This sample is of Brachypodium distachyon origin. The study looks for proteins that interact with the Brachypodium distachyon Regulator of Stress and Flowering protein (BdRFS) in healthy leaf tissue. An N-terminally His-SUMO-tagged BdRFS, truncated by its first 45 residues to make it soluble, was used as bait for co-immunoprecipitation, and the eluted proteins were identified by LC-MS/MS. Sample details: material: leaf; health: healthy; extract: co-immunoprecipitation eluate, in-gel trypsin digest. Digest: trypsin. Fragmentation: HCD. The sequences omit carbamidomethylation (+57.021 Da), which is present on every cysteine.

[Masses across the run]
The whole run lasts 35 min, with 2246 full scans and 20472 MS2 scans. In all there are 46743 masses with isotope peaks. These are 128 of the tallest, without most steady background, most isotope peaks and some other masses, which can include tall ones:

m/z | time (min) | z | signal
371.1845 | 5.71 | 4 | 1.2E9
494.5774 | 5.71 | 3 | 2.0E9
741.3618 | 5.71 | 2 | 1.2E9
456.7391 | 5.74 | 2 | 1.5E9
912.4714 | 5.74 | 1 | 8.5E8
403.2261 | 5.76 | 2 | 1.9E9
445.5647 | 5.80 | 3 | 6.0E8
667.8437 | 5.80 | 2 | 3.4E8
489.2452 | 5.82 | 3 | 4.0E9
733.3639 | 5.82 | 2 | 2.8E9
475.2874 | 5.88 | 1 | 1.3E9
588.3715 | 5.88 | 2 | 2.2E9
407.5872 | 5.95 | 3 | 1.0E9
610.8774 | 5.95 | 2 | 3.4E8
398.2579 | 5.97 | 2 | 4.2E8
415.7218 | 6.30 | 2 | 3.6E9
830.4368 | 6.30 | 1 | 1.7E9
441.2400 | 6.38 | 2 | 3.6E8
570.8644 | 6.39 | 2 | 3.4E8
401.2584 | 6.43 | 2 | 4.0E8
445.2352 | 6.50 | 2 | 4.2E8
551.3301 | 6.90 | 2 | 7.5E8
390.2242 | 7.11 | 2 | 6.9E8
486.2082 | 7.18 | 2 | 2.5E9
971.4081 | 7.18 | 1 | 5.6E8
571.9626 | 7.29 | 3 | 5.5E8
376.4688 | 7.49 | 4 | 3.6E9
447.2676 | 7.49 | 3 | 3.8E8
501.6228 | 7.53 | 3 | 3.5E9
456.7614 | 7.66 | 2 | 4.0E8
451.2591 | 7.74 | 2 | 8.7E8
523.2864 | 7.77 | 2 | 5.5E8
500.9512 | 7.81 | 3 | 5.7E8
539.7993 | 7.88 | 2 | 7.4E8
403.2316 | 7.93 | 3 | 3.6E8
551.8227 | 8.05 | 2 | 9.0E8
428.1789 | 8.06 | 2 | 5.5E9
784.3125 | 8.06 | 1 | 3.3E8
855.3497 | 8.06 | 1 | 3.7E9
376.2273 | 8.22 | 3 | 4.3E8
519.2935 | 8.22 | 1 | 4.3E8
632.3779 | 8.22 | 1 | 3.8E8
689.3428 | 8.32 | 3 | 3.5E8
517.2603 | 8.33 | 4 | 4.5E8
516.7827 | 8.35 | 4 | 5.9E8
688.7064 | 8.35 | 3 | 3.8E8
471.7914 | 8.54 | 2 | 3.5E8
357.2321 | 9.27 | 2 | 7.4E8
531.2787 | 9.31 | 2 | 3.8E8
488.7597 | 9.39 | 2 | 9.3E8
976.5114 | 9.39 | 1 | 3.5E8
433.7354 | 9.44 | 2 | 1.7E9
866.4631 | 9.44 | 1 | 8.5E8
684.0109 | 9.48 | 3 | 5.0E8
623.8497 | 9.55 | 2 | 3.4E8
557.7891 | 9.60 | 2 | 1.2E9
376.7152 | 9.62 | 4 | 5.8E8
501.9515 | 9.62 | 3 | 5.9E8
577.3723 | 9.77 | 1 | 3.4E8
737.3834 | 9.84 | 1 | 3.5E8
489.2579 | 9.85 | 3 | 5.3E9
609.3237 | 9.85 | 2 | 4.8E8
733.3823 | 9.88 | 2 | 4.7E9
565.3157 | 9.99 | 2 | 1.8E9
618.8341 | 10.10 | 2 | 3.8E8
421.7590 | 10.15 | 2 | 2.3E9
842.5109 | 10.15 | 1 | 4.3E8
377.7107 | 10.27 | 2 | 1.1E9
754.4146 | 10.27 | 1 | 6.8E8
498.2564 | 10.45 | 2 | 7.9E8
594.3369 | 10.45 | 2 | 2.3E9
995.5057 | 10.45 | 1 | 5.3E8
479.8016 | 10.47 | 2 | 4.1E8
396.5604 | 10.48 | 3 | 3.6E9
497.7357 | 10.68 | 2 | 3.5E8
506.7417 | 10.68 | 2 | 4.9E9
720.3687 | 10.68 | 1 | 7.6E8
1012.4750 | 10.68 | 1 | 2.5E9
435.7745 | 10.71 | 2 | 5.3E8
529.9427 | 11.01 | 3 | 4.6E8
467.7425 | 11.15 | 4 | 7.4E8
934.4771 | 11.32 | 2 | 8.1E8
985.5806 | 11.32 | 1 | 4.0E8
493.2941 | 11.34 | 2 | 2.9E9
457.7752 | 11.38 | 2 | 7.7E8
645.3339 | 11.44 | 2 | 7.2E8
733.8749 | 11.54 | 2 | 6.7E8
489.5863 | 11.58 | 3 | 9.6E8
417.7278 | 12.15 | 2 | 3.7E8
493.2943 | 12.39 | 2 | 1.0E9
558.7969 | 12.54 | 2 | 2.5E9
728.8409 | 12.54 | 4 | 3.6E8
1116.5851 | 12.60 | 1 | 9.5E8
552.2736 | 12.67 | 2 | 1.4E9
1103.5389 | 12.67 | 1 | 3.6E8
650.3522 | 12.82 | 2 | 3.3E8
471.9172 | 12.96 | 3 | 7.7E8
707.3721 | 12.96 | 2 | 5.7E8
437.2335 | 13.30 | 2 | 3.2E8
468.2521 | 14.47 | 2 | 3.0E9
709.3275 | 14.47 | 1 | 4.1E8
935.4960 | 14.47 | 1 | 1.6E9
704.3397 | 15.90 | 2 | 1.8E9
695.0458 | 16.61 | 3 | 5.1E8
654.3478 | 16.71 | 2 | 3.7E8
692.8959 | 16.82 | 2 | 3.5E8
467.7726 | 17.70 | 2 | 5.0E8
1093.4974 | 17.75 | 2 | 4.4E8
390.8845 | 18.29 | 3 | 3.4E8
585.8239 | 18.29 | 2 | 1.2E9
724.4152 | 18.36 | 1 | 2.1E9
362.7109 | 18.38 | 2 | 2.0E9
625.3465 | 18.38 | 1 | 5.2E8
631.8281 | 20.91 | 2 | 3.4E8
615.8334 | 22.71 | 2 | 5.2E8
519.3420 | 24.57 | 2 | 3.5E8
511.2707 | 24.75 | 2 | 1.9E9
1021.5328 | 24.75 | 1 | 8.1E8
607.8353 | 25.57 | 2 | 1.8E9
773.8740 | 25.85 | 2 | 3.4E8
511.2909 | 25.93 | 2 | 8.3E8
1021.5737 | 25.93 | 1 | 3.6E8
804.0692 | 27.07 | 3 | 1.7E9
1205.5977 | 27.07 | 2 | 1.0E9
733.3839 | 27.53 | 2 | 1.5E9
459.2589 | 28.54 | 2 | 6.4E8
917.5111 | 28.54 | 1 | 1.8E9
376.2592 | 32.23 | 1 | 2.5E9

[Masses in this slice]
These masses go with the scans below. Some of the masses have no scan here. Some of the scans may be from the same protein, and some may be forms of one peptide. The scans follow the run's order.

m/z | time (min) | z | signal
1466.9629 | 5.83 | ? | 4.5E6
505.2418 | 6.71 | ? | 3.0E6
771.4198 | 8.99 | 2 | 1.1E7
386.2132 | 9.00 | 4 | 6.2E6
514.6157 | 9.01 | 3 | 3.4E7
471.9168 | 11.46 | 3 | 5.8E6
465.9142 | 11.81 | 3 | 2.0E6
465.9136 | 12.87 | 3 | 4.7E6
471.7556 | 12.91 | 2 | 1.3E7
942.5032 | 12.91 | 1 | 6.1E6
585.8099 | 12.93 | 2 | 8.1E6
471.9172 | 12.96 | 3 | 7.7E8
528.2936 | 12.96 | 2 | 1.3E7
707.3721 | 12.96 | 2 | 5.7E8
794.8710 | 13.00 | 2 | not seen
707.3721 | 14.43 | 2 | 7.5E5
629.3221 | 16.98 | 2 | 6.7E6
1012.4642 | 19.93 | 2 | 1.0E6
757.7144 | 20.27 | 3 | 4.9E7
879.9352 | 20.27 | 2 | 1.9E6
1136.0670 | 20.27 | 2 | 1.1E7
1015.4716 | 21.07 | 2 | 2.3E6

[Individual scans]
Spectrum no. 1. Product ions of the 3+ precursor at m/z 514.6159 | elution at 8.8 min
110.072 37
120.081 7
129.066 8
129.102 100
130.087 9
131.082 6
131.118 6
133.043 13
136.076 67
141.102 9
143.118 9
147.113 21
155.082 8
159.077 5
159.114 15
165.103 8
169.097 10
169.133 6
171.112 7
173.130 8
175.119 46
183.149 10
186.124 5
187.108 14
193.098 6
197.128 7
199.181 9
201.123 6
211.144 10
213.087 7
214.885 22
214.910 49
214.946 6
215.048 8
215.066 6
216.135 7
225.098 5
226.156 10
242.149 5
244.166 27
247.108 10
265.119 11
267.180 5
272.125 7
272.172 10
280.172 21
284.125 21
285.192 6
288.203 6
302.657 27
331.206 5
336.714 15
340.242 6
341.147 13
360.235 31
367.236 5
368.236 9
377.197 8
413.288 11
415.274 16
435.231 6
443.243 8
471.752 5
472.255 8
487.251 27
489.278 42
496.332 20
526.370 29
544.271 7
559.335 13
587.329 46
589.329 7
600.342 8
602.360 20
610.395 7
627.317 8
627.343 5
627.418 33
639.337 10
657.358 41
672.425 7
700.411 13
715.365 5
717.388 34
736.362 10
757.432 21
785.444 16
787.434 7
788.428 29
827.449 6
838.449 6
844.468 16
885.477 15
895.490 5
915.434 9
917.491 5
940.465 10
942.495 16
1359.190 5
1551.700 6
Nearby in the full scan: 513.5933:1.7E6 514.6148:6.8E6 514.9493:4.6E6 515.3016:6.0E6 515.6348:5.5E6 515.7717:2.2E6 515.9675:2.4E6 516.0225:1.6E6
Peak identities: 175.119 y1 +R; 360.235 y3 +GK; 489.278 y4 +E; 602.360 y5 +L; 717.388 y6 +D; 788.428 y7 +A; 885.477 y8 +P; 443.243 y8++; 942.495 y9 +G; 471.752 y9++; 216.135 b2 +KS; 487.251 b5 +VGD; 600.342 b6 +L; 657.358 b7 +G; 940.465 b10 +PAD; 472.255 y4-NH3; 639.337 b7-H2O; 272.125 int. VGD; 284.125 int. PAD; 341.147 int. GPAD
Peptide: KSVGDLGPADLEGKR
Assignment confidence: very strong
Alternative assignments: none found

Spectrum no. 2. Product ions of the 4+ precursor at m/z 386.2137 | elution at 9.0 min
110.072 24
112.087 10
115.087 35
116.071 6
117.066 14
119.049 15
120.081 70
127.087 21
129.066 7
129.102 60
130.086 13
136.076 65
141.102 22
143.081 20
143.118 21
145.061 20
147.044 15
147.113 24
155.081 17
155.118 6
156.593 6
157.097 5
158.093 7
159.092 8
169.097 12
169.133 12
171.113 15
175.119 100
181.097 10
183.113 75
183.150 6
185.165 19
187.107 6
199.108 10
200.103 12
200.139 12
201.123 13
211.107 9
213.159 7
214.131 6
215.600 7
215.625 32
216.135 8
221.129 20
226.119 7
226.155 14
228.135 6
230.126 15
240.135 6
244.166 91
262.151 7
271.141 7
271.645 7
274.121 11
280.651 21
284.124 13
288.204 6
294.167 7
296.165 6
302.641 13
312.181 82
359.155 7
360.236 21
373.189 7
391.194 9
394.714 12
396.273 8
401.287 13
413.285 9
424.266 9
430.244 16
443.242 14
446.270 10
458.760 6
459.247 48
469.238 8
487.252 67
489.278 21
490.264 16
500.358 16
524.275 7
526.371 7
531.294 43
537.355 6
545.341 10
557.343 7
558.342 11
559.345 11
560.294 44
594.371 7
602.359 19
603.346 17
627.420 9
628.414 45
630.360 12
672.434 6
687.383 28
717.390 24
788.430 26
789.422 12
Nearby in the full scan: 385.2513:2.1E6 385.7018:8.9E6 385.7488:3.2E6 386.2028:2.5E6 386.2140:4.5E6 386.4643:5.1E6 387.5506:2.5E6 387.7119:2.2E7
Same neutral mass as scan 1, in a different charge state and at about the same time. Shared peaks include scan 1's b5, y1, y3, y4, y5, y6, y7 and y8++.
Peak identities: 175.119 y1 +R; 360.236 y3 +GK; 489.278 y4 +E; 602.359 y5 +L; 717.390 y6 +D; 788.430 y7 +A; 394.714 y7++; 443.242 y8++ +P; 216.135 b2 +KS; 487.252 b5 +VGD; 158.093 y1-NH3; 199.108 b2-NH3; 469.238 b5-H2O; 112.087 immonium R-NH3
Peptide: KSVGDLGPADLEGKR
Assignment confidence: very strong
Alternative assignments: none found
Probably mixed in: AAGAVLLR [z=2] - 143.081 b2; 200.103 b3; 271.141 b4; 288.204 y2; 401.287 y3; 500.358 y4; 628.414 y6

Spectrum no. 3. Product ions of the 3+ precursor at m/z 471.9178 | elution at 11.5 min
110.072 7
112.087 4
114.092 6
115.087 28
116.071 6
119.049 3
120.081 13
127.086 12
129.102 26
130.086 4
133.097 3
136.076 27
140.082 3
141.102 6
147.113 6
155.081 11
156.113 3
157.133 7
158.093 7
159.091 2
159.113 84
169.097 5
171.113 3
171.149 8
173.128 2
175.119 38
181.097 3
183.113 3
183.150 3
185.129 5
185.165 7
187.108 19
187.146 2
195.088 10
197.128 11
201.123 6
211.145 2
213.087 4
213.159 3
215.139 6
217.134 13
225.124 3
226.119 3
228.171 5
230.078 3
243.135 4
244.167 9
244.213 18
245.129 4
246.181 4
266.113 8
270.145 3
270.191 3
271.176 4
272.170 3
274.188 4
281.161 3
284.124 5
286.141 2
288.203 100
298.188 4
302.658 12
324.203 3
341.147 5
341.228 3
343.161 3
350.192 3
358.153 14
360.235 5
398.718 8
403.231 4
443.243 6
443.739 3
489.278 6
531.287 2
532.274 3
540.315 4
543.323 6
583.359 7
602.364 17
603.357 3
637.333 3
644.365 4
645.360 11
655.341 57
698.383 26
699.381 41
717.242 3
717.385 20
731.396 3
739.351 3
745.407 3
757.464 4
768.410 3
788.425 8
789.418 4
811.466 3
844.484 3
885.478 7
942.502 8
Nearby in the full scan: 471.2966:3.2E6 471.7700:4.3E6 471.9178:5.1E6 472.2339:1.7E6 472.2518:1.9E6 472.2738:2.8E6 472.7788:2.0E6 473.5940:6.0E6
Relative to scan 2, the neutral mass is about 128.09 Da lighter. Shared peaks include that scan's y1, y3, y4, y5, y6, y7 and y8++.
Peak identities: 175.119 y1 +R; 360.235 y3 +GK; 489.278 y4 +E; 602.364 y5 +L; 717.385 y6 +D; 788.425 y7 +A; 885.478 y8 +P; 443.243 y8++; 942.502 y9 +G; 187.108 b2 +SV; 158.093 y1-NH3; 699.381 y6-H2O; 350.192 y6-H2O++; 655.341 y13-NH3++; 169.097 b2-H2O; 226.119 b3-H2O; 341.147 b4-H2O; 159.113 a2; 284.124 int. PAD; 286.141 int. GDL; 343.161 int. GDLG; 112.087 immonium R-NH3
Peptide: SVGDLGPADLEGKR
Assignment confidence: very strong
Alternative assignments: none found

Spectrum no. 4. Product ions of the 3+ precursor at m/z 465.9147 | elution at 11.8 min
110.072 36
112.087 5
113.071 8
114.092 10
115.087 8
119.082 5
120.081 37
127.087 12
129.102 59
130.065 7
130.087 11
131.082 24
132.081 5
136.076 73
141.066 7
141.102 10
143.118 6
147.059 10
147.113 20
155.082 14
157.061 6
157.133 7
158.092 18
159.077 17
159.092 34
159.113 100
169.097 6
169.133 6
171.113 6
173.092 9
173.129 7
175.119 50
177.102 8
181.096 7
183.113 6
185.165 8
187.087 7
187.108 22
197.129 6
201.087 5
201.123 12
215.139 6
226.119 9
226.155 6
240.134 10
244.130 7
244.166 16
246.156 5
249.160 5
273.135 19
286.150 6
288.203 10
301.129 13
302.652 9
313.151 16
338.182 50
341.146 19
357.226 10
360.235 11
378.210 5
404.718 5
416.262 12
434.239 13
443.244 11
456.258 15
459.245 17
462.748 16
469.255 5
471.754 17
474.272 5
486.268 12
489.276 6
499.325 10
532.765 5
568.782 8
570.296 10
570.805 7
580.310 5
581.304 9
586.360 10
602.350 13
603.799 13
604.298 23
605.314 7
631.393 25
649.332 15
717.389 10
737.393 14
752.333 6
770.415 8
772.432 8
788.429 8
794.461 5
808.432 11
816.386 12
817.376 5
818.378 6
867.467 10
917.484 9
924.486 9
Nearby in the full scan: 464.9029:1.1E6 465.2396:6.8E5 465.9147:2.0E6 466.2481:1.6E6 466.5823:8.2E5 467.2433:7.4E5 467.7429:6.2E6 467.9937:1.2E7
Peak identities: no assignments
Peptide: unidentified

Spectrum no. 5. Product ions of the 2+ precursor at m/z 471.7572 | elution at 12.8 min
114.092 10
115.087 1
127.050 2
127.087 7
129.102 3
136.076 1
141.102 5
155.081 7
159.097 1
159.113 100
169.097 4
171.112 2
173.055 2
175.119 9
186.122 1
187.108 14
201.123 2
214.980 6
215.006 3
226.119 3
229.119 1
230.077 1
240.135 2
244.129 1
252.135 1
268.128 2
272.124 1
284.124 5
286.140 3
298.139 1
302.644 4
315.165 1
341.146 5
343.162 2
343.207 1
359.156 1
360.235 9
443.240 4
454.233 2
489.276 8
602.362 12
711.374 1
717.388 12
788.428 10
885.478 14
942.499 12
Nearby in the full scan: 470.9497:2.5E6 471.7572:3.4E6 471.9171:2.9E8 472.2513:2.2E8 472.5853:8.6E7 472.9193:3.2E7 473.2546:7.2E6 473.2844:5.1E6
Compared with scan 3, the neutral mass is about 471.23 Da lighter. Shared peaks include that scan's y1, y3, y4, y5, y6, y7, y8 and y8++.
Peak identities: 175.119 y1 +R; 360.235 y3 +GK; 489.276 y4 +E; 602.362 y5 +L; 717.388 y6 +D; 788.428 y7 +A; 885.478 y8 +P; 443.240 y8++; 155.081 b2 +GP; 226.119 b3 +A; 341.146 b4 +D; 454.233 b5 +L; 343.207 y3-NH3; 127.087 a2; 942.499 parent; 284.124 int. PAD; 315.165 int. EGK
Peptide: GPADLEGKR
Assignment confidence: very strong
Alternative assignments: none found

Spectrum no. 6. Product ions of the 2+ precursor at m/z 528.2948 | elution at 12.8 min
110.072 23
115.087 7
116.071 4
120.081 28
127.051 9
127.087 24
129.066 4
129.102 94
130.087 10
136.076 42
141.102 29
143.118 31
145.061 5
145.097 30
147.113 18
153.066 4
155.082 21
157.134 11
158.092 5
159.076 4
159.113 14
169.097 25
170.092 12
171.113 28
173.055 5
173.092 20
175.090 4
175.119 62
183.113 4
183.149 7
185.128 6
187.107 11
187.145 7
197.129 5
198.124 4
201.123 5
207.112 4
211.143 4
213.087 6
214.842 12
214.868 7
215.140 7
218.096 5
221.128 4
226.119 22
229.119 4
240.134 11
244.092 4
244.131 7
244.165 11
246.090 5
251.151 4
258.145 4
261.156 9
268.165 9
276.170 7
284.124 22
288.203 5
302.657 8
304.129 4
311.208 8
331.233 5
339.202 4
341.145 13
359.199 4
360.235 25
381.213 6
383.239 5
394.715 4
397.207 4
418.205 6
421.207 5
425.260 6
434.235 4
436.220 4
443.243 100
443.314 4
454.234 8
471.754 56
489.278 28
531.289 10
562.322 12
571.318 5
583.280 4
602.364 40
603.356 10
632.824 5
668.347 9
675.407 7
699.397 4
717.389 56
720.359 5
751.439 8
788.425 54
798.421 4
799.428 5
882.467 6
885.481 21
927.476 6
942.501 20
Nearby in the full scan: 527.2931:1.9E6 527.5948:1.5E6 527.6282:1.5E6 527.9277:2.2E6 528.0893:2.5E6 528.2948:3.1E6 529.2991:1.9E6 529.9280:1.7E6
Compared with scan 5, this peptide measures about 113.08 Da heavier. Shared peaks include scan 5's y1, y3, y4, y5, y6, y7, y8 and y8++. Moved by the same mass: scan 5's b2 to 268.165 (b3 here), b3 to 339.202 (b4 here).
Peak identities: 175.119 y1 +R; 360.235 y3 +GK; 489.278 y4 +E; 602.364 y5 +L; 717.389 y6 +D; 359.199 y6++; 788.425 y7 +A; 394.715 y7++; 885.481 y8 +P; 443.243 y8++; 942.501 y9 +G; 471.754 y9++; 171.113 b2 +LG; 268.165 b3 +P; 339.202 b4 +A; 454.234 b5 +D; 158.092 y1-NH3; 434.235 y8-H2O++; 436.220 b5-H2O; 143.118 a2; 311.208 a4; 127.087 int. GP-CO; 141.102 int. PA-CO; 155.082 int. GP; 169.097 int. PA; 201.123 int. DL-CO; 226.119 int. GPA; 229.119 int. DL; 284.124 int. PAD; 341.145 int. GPAD; 397.207 int. PADL
Peptide: LGPADLEGKR
Assignment confidence: very strong
Alternative assignments: none found

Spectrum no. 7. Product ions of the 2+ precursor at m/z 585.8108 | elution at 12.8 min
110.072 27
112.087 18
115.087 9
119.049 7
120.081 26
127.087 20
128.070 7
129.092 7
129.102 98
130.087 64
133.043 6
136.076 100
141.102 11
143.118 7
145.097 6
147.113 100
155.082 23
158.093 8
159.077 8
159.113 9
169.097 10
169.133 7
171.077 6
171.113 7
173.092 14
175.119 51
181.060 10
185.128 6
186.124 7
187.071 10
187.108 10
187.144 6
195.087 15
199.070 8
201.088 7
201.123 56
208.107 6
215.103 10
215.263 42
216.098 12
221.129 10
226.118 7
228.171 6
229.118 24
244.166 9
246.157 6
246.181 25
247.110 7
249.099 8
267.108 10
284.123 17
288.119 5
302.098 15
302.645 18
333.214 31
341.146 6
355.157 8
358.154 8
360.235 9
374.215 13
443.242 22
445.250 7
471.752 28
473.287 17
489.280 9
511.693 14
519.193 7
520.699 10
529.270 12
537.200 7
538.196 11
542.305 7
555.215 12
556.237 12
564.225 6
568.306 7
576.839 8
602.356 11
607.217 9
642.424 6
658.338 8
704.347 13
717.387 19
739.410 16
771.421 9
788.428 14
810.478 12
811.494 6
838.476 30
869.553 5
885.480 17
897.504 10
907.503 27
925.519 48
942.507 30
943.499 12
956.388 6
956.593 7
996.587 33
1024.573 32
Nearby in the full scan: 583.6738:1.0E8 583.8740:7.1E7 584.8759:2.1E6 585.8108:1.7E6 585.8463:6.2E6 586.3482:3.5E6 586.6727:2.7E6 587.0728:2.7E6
Against scan 6, this peptide measures about 115.03 Da heavier. The two peak together, so the shorter may have broken off the longer in the ion source. Shared peaks include scan 6's y4, y5, y6, y7, y8, y8++, y9 and y9++.
Peak identities: 175.119 y1 +R; 360.235 y3 +GK; 489.280 y4 +E; 602.356 y5 +L; 717.387 y6 +D; 788.428 y7 +A; 885.480 y8 +P; 443.242 y8++; 942.507 y9 +G; 471.752 y9++; 229.118 b2 +DL; 158.093 y1-NH3; 201.123 a2; 112.087 immonium R-NH3
Peptide: DLGPADLEGKR
Assignment confidence: very strong
Alternative assignments: none found

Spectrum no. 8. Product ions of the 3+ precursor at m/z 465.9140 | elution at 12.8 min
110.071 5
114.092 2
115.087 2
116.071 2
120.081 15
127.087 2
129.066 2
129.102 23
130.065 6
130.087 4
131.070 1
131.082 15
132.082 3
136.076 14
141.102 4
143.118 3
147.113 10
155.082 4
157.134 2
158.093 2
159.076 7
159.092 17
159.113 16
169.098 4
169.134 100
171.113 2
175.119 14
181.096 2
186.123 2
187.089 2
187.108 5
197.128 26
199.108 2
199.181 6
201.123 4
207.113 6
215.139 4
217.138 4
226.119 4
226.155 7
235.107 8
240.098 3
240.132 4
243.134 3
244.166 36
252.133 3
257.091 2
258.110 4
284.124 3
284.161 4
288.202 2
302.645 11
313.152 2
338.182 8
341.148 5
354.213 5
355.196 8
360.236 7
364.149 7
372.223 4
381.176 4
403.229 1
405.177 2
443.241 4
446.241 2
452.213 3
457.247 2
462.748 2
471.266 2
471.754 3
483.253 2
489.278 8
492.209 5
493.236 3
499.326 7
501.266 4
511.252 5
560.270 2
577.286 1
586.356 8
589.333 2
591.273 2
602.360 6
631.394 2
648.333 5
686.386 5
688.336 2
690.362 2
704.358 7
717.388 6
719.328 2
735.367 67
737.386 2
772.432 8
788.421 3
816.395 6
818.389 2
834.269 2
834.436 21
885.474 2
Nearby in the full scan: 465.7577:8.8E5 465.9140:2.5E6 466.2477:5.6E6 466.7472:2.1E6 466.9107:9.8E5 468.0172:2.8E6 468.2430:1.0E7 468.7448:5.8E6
Peak identities: 175.119 y1 +R; 360.236 y3 +GK; 489.278 y4 +E; 602.360 y5 +L; 717.388 y6 +D; 788.421 y7 +A; 885.474 y8 +P; 443.241 y8++; 471.754 y9++ +G; 187.108 b2 +SV; 341.148 b4 +GD[Dehydrated]; 511.252 b6 +LG; 158.093 y1-NH3; 471.266 y4-H2O; 462.748 y9-H2O++; 169.098 b2-H2O; 226.119 b3-H2O; 493.236 b6-H2O; 159.113 a2; 313.152 a4; 483.253 a6
Peptide: SVGD[Dehydrated]LGPADLEGKR
Assignment confidence: very weak
Alternative assignments: S[Dehydrated]VGDLGPADLEGKR - very weak
These differ only in where the modification sits.

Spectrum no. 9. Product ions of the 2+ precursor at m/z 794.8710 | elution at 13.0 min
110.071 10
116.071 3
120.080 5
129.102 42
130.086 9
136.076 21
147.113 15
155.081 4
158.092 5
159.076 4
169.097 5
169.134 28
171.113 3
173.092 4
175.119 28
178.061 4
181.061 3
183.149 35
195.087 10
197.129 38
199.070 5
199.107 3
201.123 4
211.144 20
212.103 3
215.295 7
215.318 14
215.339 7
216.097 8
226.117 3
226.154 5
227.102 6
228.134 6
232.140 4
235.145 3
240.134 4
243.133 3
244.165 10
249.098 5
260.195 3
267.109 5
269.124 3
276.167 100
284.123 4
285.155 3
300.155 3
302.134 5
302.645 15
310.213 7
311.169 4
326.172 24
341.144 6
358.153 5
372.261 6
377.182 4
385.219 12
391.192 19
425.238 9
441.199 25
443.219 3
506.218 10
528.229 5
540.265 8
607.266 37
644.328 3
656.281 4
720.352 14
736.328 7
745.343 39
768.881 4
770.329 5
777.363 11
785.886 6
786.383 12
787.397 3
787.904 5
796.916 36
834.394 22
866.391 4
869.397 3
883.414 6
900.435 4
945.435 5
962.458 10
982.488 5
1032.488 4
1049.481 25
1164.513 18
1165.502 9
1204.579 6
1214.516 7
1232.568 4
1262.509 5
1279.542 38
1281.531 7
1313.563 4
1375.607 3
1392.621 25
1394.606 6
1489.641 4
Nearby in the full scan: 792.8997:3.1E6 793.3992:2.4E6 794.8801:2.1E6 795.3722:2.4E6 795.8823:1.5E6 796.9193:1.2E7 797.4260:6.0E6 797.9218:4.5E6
Peak identities: 175.119 y1 +R; 276.167 y2 +T; 391.192 y3 +D; 506.218 y4 +D; 607.266 y5 +T; 720.352 y6 +I; 834.394 y7 +N; 962.458 y8 +Q; 1049.481 y9 +S; 1164.513 y10 +D; 1279.542 y11 +D; 1392.621 y12 +L; 745.343 y13++ +P; 197.129 b2 +VP; 310.213 b3 +L; 425.238 b4 +D; 540.265 b5 +D; 869.397 b8 +SQN; 982.488 b9 +I; 158.092 y1-NH3; 945.435 y8-NH3; 1262.509 y11-NH3; 1375.607 y12-NH3; 736.328 y13-H2O++; 169.134 a2; 183.149 int. PL-CO; 211.144 int. PL; 216.097 int. SQ; 228.134 int. NI; 326.172 int. PLD; 441.199 int. PLDD; 528.229 int. PLDDS
Peptide: VPLDDSQNITDDTR
Assignment confidence: strong
Alternative assignments: none found

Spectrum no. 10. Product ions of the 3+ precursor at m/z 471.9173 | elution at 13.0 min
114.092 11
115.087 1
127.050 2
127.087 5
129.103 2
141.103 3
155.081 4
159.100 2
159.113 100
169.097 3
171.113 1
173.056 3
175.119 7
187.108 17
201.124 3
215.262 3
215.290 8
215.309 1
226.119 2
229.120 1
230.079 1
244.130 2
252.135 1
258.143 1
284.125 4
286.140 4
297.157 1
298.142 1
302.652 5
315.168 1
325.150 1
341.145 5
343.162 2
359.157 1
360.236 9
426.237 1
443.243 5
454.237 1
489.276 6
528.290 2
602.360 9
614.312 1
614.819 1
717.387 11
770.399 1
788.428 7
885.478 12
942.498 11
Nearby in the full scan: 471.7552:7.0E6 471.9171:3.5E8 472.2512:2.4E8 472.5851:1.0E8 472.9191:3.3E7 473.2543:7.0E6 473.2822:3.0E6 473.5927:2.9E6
Same precursor as scan 3, but 2 min later. Shared peaks include that scan's y3, y4, y5, y6, y7, y8, y8++ and y9.
Peak identities: 175.119 y1 +R; 360.236 y3 +GK; 489.276 y4 +E; 602.360 y5 +L; 717.387 y6 +D; 788.428 y7 +A; 885.478 y8 +P; 443.243 y8++; 942.498 y9 +G; 528.290 y10++ +L; 614.312 y12++ +GD; 187.108 b2 +SV; 244.130 b3 +G; 359.157 b4 +D; 169.097 b2-H2O; 226.119 b3-H2O; 341.145 b4-H2O; 159.113 a2; 127.087 int. GP-CO; 155.081 int. GP; 171.113 int. LG; 173.056 int. GD; 201.124 int. DL-CO; 229.120 int. DL; 284.125 int. PAD; 286.140 int. GDL; 297.157 int. EGK-H2O; 315.168 int. EGK; 343.162 int. GDLG; 614.819 y12++ isotope
Peptide: SVGDLGPADLEGKR
Assignment confidence: very strong
Alternative assignments: none found

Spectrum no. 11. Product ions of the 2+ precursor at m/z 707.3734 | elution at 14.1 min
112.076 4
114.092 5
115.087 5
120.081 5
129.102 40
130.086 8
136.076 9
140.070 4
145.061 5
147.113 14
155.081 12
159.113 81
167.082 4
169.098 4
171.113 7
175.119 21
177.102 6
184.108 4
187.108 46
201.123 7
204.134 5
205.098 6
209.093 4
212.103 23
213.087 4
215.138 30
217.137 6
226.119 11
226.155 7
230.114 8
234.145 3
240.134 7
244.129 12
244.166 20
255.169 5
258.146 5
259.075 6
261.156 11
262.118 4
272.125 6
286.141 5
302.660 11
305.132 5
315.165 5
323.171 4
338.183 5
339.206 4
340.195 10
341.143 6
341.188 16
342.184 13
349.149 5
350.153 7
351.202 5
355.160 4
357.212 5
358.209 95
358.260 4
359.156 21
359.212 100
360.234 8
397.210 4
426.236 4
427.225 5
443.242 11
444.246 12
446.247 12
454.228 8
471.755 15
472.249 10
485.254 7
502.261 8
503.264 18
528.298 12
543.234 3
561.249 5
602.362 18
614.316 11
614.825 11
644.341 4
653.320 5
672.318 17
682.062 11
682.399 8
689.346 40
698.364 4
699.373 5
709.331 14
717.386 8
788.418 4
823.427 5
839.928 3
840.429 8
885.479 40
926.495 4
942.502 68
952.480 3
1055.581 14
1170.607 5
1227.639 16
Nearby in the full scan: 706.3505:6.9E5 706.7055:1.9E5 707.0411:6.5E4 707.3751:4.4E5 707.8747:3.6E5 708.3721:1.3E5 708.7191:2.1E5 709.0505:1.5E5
Same neutral mass as scan 3, in a different charge state, but 3 min later. The peaks in common include scan 3's y1, y3, y5, y6, y7, y8, y8++ and y9.
Peak identities: 175.119 y1 +R; 360.234 y3 +GK; 602.362 y5 +LE; 717.386 y6 +D; 788.418 y7 +A; 885.479 y8 +P; 443.242 y8++; 942.502 y9 +G; 471.755 y9++; 1055.581 y10 +L; 528.298 y10++; 1170.607 y11 +D; 1227.639 y12 +G; 614.316 y12++; 187.108 b2 +SV; 244.129 b3 +G; 359.156 b4 +D; 472.249 b5 +L; 699.373 y6-H2O; 169.098 b2-H2O; 226.119 b3-H2O; 341.143 b4-H2O; 454.228 b5-H2O; 159.113 a2; 444.246 a5; 698.364 parent-H2O++; 272.125 int. VGD; 286.141 int. GDL; 315.165 int. EGK; 339.206 int. LGPA; 397.210 int. PADL
Peptide: SVGDLGPADLEGKR
Assignment confidence: very strong
Alternative assignments: none found

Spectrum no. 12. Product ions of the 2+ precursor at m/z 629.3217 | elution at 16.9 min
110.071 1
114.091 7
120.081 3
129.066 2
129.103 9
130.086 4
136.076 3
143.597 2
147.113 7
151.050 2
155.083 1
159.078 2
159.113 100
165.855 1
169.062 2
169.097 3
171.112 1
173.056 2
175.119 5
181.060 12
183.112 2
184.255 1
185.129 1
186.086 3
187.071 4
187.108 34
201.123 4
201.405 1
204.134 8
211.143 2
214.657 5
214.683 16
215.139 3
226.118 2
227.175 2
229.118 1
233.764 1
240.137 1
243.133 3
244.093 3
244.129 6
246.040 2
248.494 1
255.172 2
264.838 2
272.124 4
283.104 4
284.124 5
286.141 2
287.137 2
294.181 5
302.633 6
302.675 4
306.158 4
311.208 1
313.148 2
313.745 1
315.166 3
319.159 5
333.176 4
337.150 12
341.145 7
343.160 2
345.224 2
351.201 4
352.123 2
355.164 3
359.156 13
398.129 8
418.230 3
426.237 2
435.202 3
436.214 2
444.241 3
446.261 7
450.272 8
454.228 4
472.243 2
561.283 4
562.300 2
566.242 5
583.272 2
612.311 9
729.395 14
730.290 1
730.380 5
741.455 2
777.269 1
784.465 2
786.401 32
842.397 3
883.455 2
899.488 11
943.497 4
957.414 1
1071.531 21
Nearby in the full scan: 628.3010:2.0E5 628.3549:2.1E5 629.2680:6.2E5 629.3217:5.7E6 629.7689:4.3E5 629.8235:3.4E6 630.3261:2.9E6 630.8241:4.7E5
Compared with scan 10, the neutral mass is about 156.10 Da lighter. The peaks in common include that scan's b2, b3 and b4. Shifted by that mass: that scan's y3 to 204.134 (y2 here), y4 to 333.176 (y3 here), y5 to 446.261 (y4 here), y6 to 561.283 (y5 here), y9 to 786.401 (y8 here).
Peak identities: 147.113 y1 +K; 204.134 y2 +G; 333.176 y3 +E; 446.261 y4 +L; 561.283 y5 +D; 786.401 y8 +GPA; 899.488 y9 +L; 1071.531 y11 +GD; 187.108 b2 +SV; 244.129 b3 +G; 359.156 b4 +D; 472.243 b5 +L; 129.103 y1-H2O; 130.086 y1-NH3; 315.166 y3-H2O; 169.097 b2-H2O; 226.118 b3-H2O; 341.145 b4-H2O; 454.228 b5-H2O; 159.113 a2; 155.083 int. GP; 159.078 int. AD-CO; 171.112 int. LG; 173.056 int. GD; 187.071 int. AD; 201.123 int. DL-CO; 215.139 int. LE-CO; 229.118 int. DL; 243.133 int. LE; 272.124 int. VGD; 284.124 int. PAD; 286.141 int. GDL; 343.160 int. GDLG; 583.272 int. PADLEG
Peptide: SVGDLGPADLEGK
Assignment confidence: very strong
Alternative assignments: none found

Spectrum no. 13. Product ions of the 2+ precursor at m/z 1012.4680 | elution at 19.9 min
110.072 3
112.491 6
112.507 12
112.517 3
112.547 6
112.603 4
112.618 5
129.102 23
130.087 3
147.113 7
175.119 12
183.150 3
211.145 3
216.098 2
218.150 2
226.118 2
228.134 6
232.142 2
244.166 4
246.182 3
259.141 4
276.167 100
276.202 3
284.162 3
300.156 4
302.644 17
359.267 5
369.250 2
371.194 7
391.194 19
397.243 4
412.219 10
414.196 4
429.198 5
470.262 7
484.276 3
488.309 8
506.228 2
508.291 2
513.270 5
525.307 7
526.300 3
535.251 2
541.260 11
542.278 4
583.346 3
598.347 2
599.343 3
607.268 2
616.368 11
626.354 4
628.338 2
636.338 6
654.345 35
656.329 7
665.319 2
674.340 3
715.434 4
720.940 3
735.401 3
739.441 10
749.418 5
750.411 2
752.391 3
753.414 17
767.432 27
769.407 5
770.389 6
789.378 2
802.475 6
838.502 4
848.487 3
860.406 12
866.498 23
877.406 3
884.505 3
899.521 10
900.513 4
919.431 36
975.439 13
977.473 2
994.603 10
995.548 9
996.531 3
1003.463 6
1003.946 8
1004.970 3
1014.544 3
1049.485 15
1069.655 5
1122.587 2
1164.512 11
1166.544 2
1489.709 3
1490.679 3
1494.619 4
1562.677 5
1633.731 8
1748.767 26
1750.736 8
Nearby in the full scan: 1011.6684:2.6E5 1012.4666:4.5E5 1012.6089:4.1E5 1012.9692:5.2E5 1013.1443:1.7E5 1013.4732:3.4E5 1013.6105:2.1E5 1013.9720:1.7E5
Relative to scan 9, the neutral mass is about 435.19 Da heavier. Recurring here: that scan's y1, y2, y3, y5, y9 and y10. Shifted by that mass: scan 9's b5 to 975.439 (b9 here).
Peak identities: 175.119 y1 +R; 276.167 y2 +T; 391.194 y3 +D; 607.268 y5 +TD; 1049.485 y9; 1164.512 y10 +D; 919.431 y16++; 300.156 b3 +ADL; 414.196 b4 +N; 513.270 b5 +V; 860.406 b8 +PLD[Cation:Na]; 975.439 b9 +D; 1633.731 b15; 1748.767 b16 +D; 259.141 y2-NH3; 1494.619 y13-NH3; 1003.463 parent-H2O++; 1003.946 parent-NH3++
Peptide: ADLNVPLDDSQNITDDTR plus a sodium ion in place of a proton (+21.982 Da), site not determined
Assignment confidence: strong
Alternative assignments: none found

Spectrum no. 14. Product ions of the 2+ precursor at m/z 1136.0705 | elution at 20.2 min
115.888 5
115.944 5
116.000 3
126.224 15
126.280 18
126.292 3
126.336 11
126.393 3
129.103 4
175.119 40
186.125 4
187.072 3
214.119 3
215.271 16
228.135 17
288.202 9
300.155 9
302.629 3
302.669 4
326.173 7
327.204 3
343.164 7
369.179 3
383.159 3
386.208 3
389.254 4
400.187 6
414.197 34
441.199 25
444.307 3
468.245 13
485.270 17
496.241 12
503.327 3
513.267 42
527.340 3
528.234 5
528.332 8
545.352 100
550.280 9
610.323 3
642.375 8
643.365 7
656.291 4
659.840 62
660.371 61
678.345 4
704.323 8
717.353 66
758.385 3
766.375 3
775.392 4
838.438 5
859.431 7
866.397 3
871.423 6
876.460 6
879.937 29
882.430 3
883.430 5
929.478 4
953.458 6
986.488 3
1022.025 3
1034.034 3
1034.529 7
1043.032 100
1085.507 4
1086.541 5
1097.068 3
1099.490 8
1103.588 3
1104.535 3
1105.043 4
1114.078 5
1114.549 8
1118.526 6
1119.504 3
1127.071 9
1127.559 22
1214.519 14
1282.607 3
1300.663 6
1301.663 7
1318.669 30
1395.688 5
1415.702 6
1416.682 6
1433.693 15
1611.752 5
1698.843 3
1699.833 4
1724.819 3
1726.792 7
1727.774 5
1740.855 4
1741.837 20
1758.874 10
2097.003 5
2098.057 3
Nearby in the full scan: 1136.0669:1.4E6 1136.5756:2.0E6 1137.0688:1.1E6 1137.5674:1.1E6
Relative to scan 13, the neutral mass is about 247.20 Da heavier. Shared peaks include scan 13's b3, b4, b5 and y1. Moved by the same mass, divided by the ion's charge: that scan's y16++ to 1043.032 (y18++ here).
Peak identities: 175.119 y1 +R; 288.202 y2 +I; 444.307 y3 +R; 545.352 y4 +T; 660.371 y5 +D; 775.392 y6 +D; 876.460 y7 +T; 1103.588 y9 +NI; 1318.669 y11 +SQ; 659.840 y11++; 1433.693 y12 +D; 717.353 y12++; 1758.874 y15 +PLD; 879.937 y15++; 929.478 y16++ +V; 986.488 y17++ +N; 1043.032 y18++ +L; 187.072 b2 +AD; 300.155 b3 +L; 414.197 b4 +N; 513.267 b5 +V; 610.323 b6 +P; 838.438 b8 +LD; 953.458 b9 +D; 1282.607 b12 +SQN; 1395.688 b13 +I; 1611.752 b15 +TD; 1726.792 b16 +D; 2097.003 b19 +TRI; 527.340 y4-H2O; 528.332 y4-NH3; 642.375 y5-H2O; 758.385 y6-NH3; 859.431 y7-NH3; 1086.541 y9-NH3; 1300.663 y11-H2O; 1301.663 y11-NH3; 1415.702 y12-H2O; 1416.682 y12-NH3; 1740.855 y15-H2O; 1741.837 y15-NH3; 871.423 y15-NH3++; 1034.034 y18-H2O++; 1034.529 y18-NH3++; 496.241 b5-NH3; 485.270 a5; 1127.071 parent-H2O++; 1127.559 parent-NH3++; 186.125 int. NV-CO; 214.119 int. NV; 228.135 int. LN; 326.173 int. PLD; 327.204 int. LNV; 343.164 int. DLN; 441.199 int. PLDD; 528.234 int. PLDDS; 656.291 int. PLDDSQ
Peptide: ADLNVPLDDSQNITDDTRIR
Assignment confidence: very strong
Alternative assignments: none found

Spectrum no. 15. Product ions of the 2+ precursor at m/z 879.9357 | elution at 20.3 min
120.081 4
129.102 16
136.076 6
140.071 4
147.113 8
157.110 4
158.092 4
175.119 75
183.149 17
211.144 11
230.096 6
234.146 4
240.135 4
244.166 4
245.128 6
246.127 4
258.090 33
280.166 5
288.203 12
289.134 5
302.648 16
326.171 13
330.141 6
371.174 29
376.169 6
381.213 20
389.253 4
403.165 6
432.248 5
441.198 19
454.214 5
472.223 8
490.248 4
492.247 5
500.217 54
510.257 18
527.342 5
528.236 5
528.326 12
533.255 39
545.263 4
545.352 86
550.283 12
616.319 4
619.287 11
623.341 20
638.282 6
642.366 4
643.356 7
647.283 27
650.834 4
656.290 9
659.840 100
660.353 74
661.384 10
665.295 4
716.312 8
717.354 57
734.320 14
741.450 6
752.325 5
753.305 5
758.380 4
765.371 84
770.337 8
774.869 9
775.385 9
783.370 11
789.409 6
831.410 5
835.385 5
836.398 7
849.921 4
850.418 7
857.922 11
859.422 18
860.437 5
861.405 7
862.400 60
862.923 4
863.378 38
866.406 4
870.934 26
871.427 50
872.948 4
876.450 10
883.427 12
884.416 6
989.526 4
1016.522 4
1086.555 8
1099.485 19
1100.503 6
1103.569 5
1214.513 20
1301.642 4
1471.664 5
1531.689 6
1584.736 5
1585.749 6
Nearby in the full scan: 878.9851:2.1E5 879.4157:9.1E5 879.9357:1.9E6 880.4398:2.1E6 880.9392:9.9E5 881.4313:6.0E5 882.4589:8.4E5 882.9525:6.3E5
Relative to scan 14, the neutral mass is about 512.27 Da lighter. The two peak together, so the shorter may have broken off the longer in the ion source. Shared peaks include scan 14's y1, y2, y4, y7, y9, y11++ and y12++. Moved by the same mass: scan 14's b8 to 326.171 (b3 here), b9 to 441.198 (b4 here), b12 to 770.337 (b7 here), b13 to 883.427 (b8 here), b15 to 1099.485 (b10 here).
Peak identities: 175.119 y1 +R; 288.203 y2 +I; 545.352 y4 +TR; 876.450 y7 +TDD; 989.526 y8 +I; 1103.569 y9 +N; 616.319 y10++ +Q; 659.840 y11++ +S; 717.354 y12++ +D; 774.869 y13++ +D; 831.410 y14++ +L; 211.144 b2 +PL; 326.171 b3 +D; 441.198 b4 +D; 528.236 b5 +S; 656.290 b6 +Q; 770.337 b7 +N; 883.427 b8 +I; 1099.485 b10 +TD; 1214.513 b11 +D; 1471.664 b13 +TR; 1584.736 b14 +I; 157.110 y1-H2O; 158.092 y1-NH3; 527.342 y4-H2O; 528.326 y4-NH3; 642.366 y5-H2O; 643.356 y5-NH3; 758.380 y6-NH3; 859.422 y7-NH3; 1086.555 y9-NH3; 1301.642 y11-NH3; 650.834 y11-H2O++; 1531.689 y13-NH3; 638.282 b6-H2O; 752.325 b7-H2O; 753.305 b7-NH3; 183.149 a2; 870.934 parent-H2O++; 871.427 parent-NH3++; 330.141 int. SQN; 1585.749 b14 isotope
Peptide: PLDDSQNITDDTRIR
Assignment confidence: very strong
Alternative assignments: none found

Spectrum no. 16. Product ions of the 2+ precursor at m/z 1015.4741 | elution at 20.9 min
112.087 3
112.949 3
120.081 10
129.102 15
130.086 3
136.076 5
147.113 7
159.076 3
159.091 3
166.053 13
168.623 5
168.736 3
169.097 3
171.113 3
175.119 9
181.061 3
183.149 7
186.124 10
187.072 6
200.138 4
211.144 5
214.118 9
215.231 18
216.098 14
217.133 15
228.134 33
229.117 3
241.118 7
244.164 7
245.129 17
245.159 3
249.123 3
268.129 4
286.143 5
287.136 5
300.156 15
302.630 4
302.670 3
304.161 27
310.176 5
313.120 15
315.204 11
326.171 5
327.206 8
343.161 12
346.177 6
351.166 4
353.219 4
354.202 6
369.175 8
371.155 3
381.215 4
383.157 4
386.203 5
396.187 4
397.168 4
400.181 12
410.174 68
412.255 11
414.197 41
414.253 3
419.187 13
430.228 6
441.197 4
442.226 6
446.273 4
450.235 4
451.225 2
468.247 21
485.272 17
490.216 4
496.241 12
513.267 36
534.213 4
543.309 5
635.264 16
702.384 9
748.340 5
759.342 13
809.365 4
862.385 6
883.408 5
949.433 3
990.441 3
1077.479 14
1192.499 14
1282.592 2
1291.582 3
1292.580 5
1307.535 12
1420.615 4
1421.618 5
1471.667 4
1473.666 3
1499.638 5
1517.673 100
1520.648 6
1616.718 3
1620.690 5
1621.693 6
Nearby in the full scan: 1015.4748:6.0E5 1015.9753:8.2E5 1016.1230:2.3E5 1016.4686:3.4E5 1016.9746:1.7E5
Against scan 13, the neutral mass is about 6.01 Da heavier. The peaks in common include that scan's b3, b4, b5 and y1.
Peak identities: 175.119 y1 +R; 304.161 y2 +T[Formyl]; 419.187 y3 +D; 534.213 y4 +D; 635.264 y5 +T; 748.340 y6 +I; 862.385 y7 +N; 990.441 y8 +Q; 1077.479 y9 +S; 1192.499 y10 +D; 1307.535 y11 +D; 1420.615 y12 +L; 1517.673 y13 +P; 759.342 y13++; 1616.718 y14 +V; 187.072 b2 +AD; 300.156 b3 +L; 414.197 b4 +N; 513.267 b5 +V; 1282.592 b12; 287.136 y2-NH3; 1499.638 y13-H2O; 396.187 b4-H2O; 397.168 b4-NH3; 496.241 b5-NH3; 159.076 a2; 386.203 a4; 485.272 a5; 326.171 int. PLD; 343.161 int. DLN; 441.197 int. PLDD; 442.226 int. DLNV; 112.087 immonium R-NH3; 1421.618 y12 isotope
Peptide: ADLNVPLDDSQNITDDT[Formyl]R
Assignment confidence: strong
Alternative assignments: none found

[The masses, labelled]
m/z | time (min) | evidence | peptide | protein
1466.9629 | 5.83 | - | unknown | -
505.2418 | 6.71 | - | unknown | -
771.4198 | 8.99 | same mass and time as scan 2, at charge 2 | KSVGDLGPADLEGKR | Phosphoglycerate kinase (I1HI26)
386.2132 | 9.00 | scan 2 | KSVGDLGPADLEGKR | Phosphoglycerate kinase (I1HI26)
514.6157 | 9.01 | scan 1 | KSVGDLGPADLEGKR | Phosphoglycerate kinase (I1HI26)
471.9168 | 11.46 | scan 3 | SVGDLGPADLEGKR | Phosphoglycerate kinase (I1HI26)
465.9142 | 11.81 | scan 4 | unknown | -
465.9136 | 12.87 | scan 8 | SVGD[Dehydrated]LGPADLEGKR (only a guess) | Phosphoglycerate kinase (I1HI26), if the peptide is right
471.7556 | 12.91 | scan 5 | GPADLEGKR | Phosphoglycerate kinase (I1HI26)
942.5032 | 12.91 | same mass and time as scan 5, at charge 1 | GPADLEGKR | Phosphoglycerate kinase (I1HI26)
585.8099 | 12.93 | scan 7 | DLGPADLEGKR | Phosphoglycerate kinase (I1HI26)
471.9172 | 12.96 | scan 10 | SVGDLGPADLEGKR | Phosphoglycerate kinase (I1HI26)
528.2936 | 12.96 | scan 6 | LGPADLEGKR | Phosphoglycerate kinase (I1HI26)
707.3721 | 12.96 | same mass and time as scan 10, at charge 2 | SVGDLGPADLEGKR | Phosphoglycerate kinase (I1HI26)
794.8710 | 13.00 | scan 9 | VPLDDSQNITDDTR | Phosphoglycerate kinase (I1HI26)
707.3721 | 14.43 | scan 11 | SVGDLGPADLEGKR | Phosphoglycerate kinase (I1HI26)
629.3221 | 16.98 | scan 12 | SVGDLGPADLEGK | Phosphoglycerate kinase (I1HI26)
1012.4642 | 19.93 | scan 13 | ADLNVPLDDSQNITDDTR + a sodium ion in place of a proton (+21.982 Da) (site open) | Phosphoglycerate kinase (I1HI26)
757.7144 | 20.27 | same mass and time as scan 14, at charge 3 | ADLNVPLDDSQNITDDTRIR | Phosphoglycerate kinase (I1HI26)
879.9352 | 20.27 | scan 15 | PLDDSQNITDDTRIR | Phosphoglycerate kinase (I1HI26)
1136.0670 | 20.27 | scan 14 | ADLNVPLDDSQNITDDTRIR | Phosphoglycerate kinase (I1HI26)
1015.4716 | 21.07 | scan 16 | ADLNVPLDDSQNITDDT[Formyl]R | Phosphoglycerate kinase (I1HI26)

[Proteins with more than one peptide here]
- Scans 1, 2, 3, 5, 6, 7, 9, 10, 11, 12, 13, 14, 15 and 16: 10 peptides of Phosphoglycerate kinase (LOC100831948, I1HI26). These scans cover residues 78-92 and 97-116 of its 482 residues. Scan 8 may belong here too.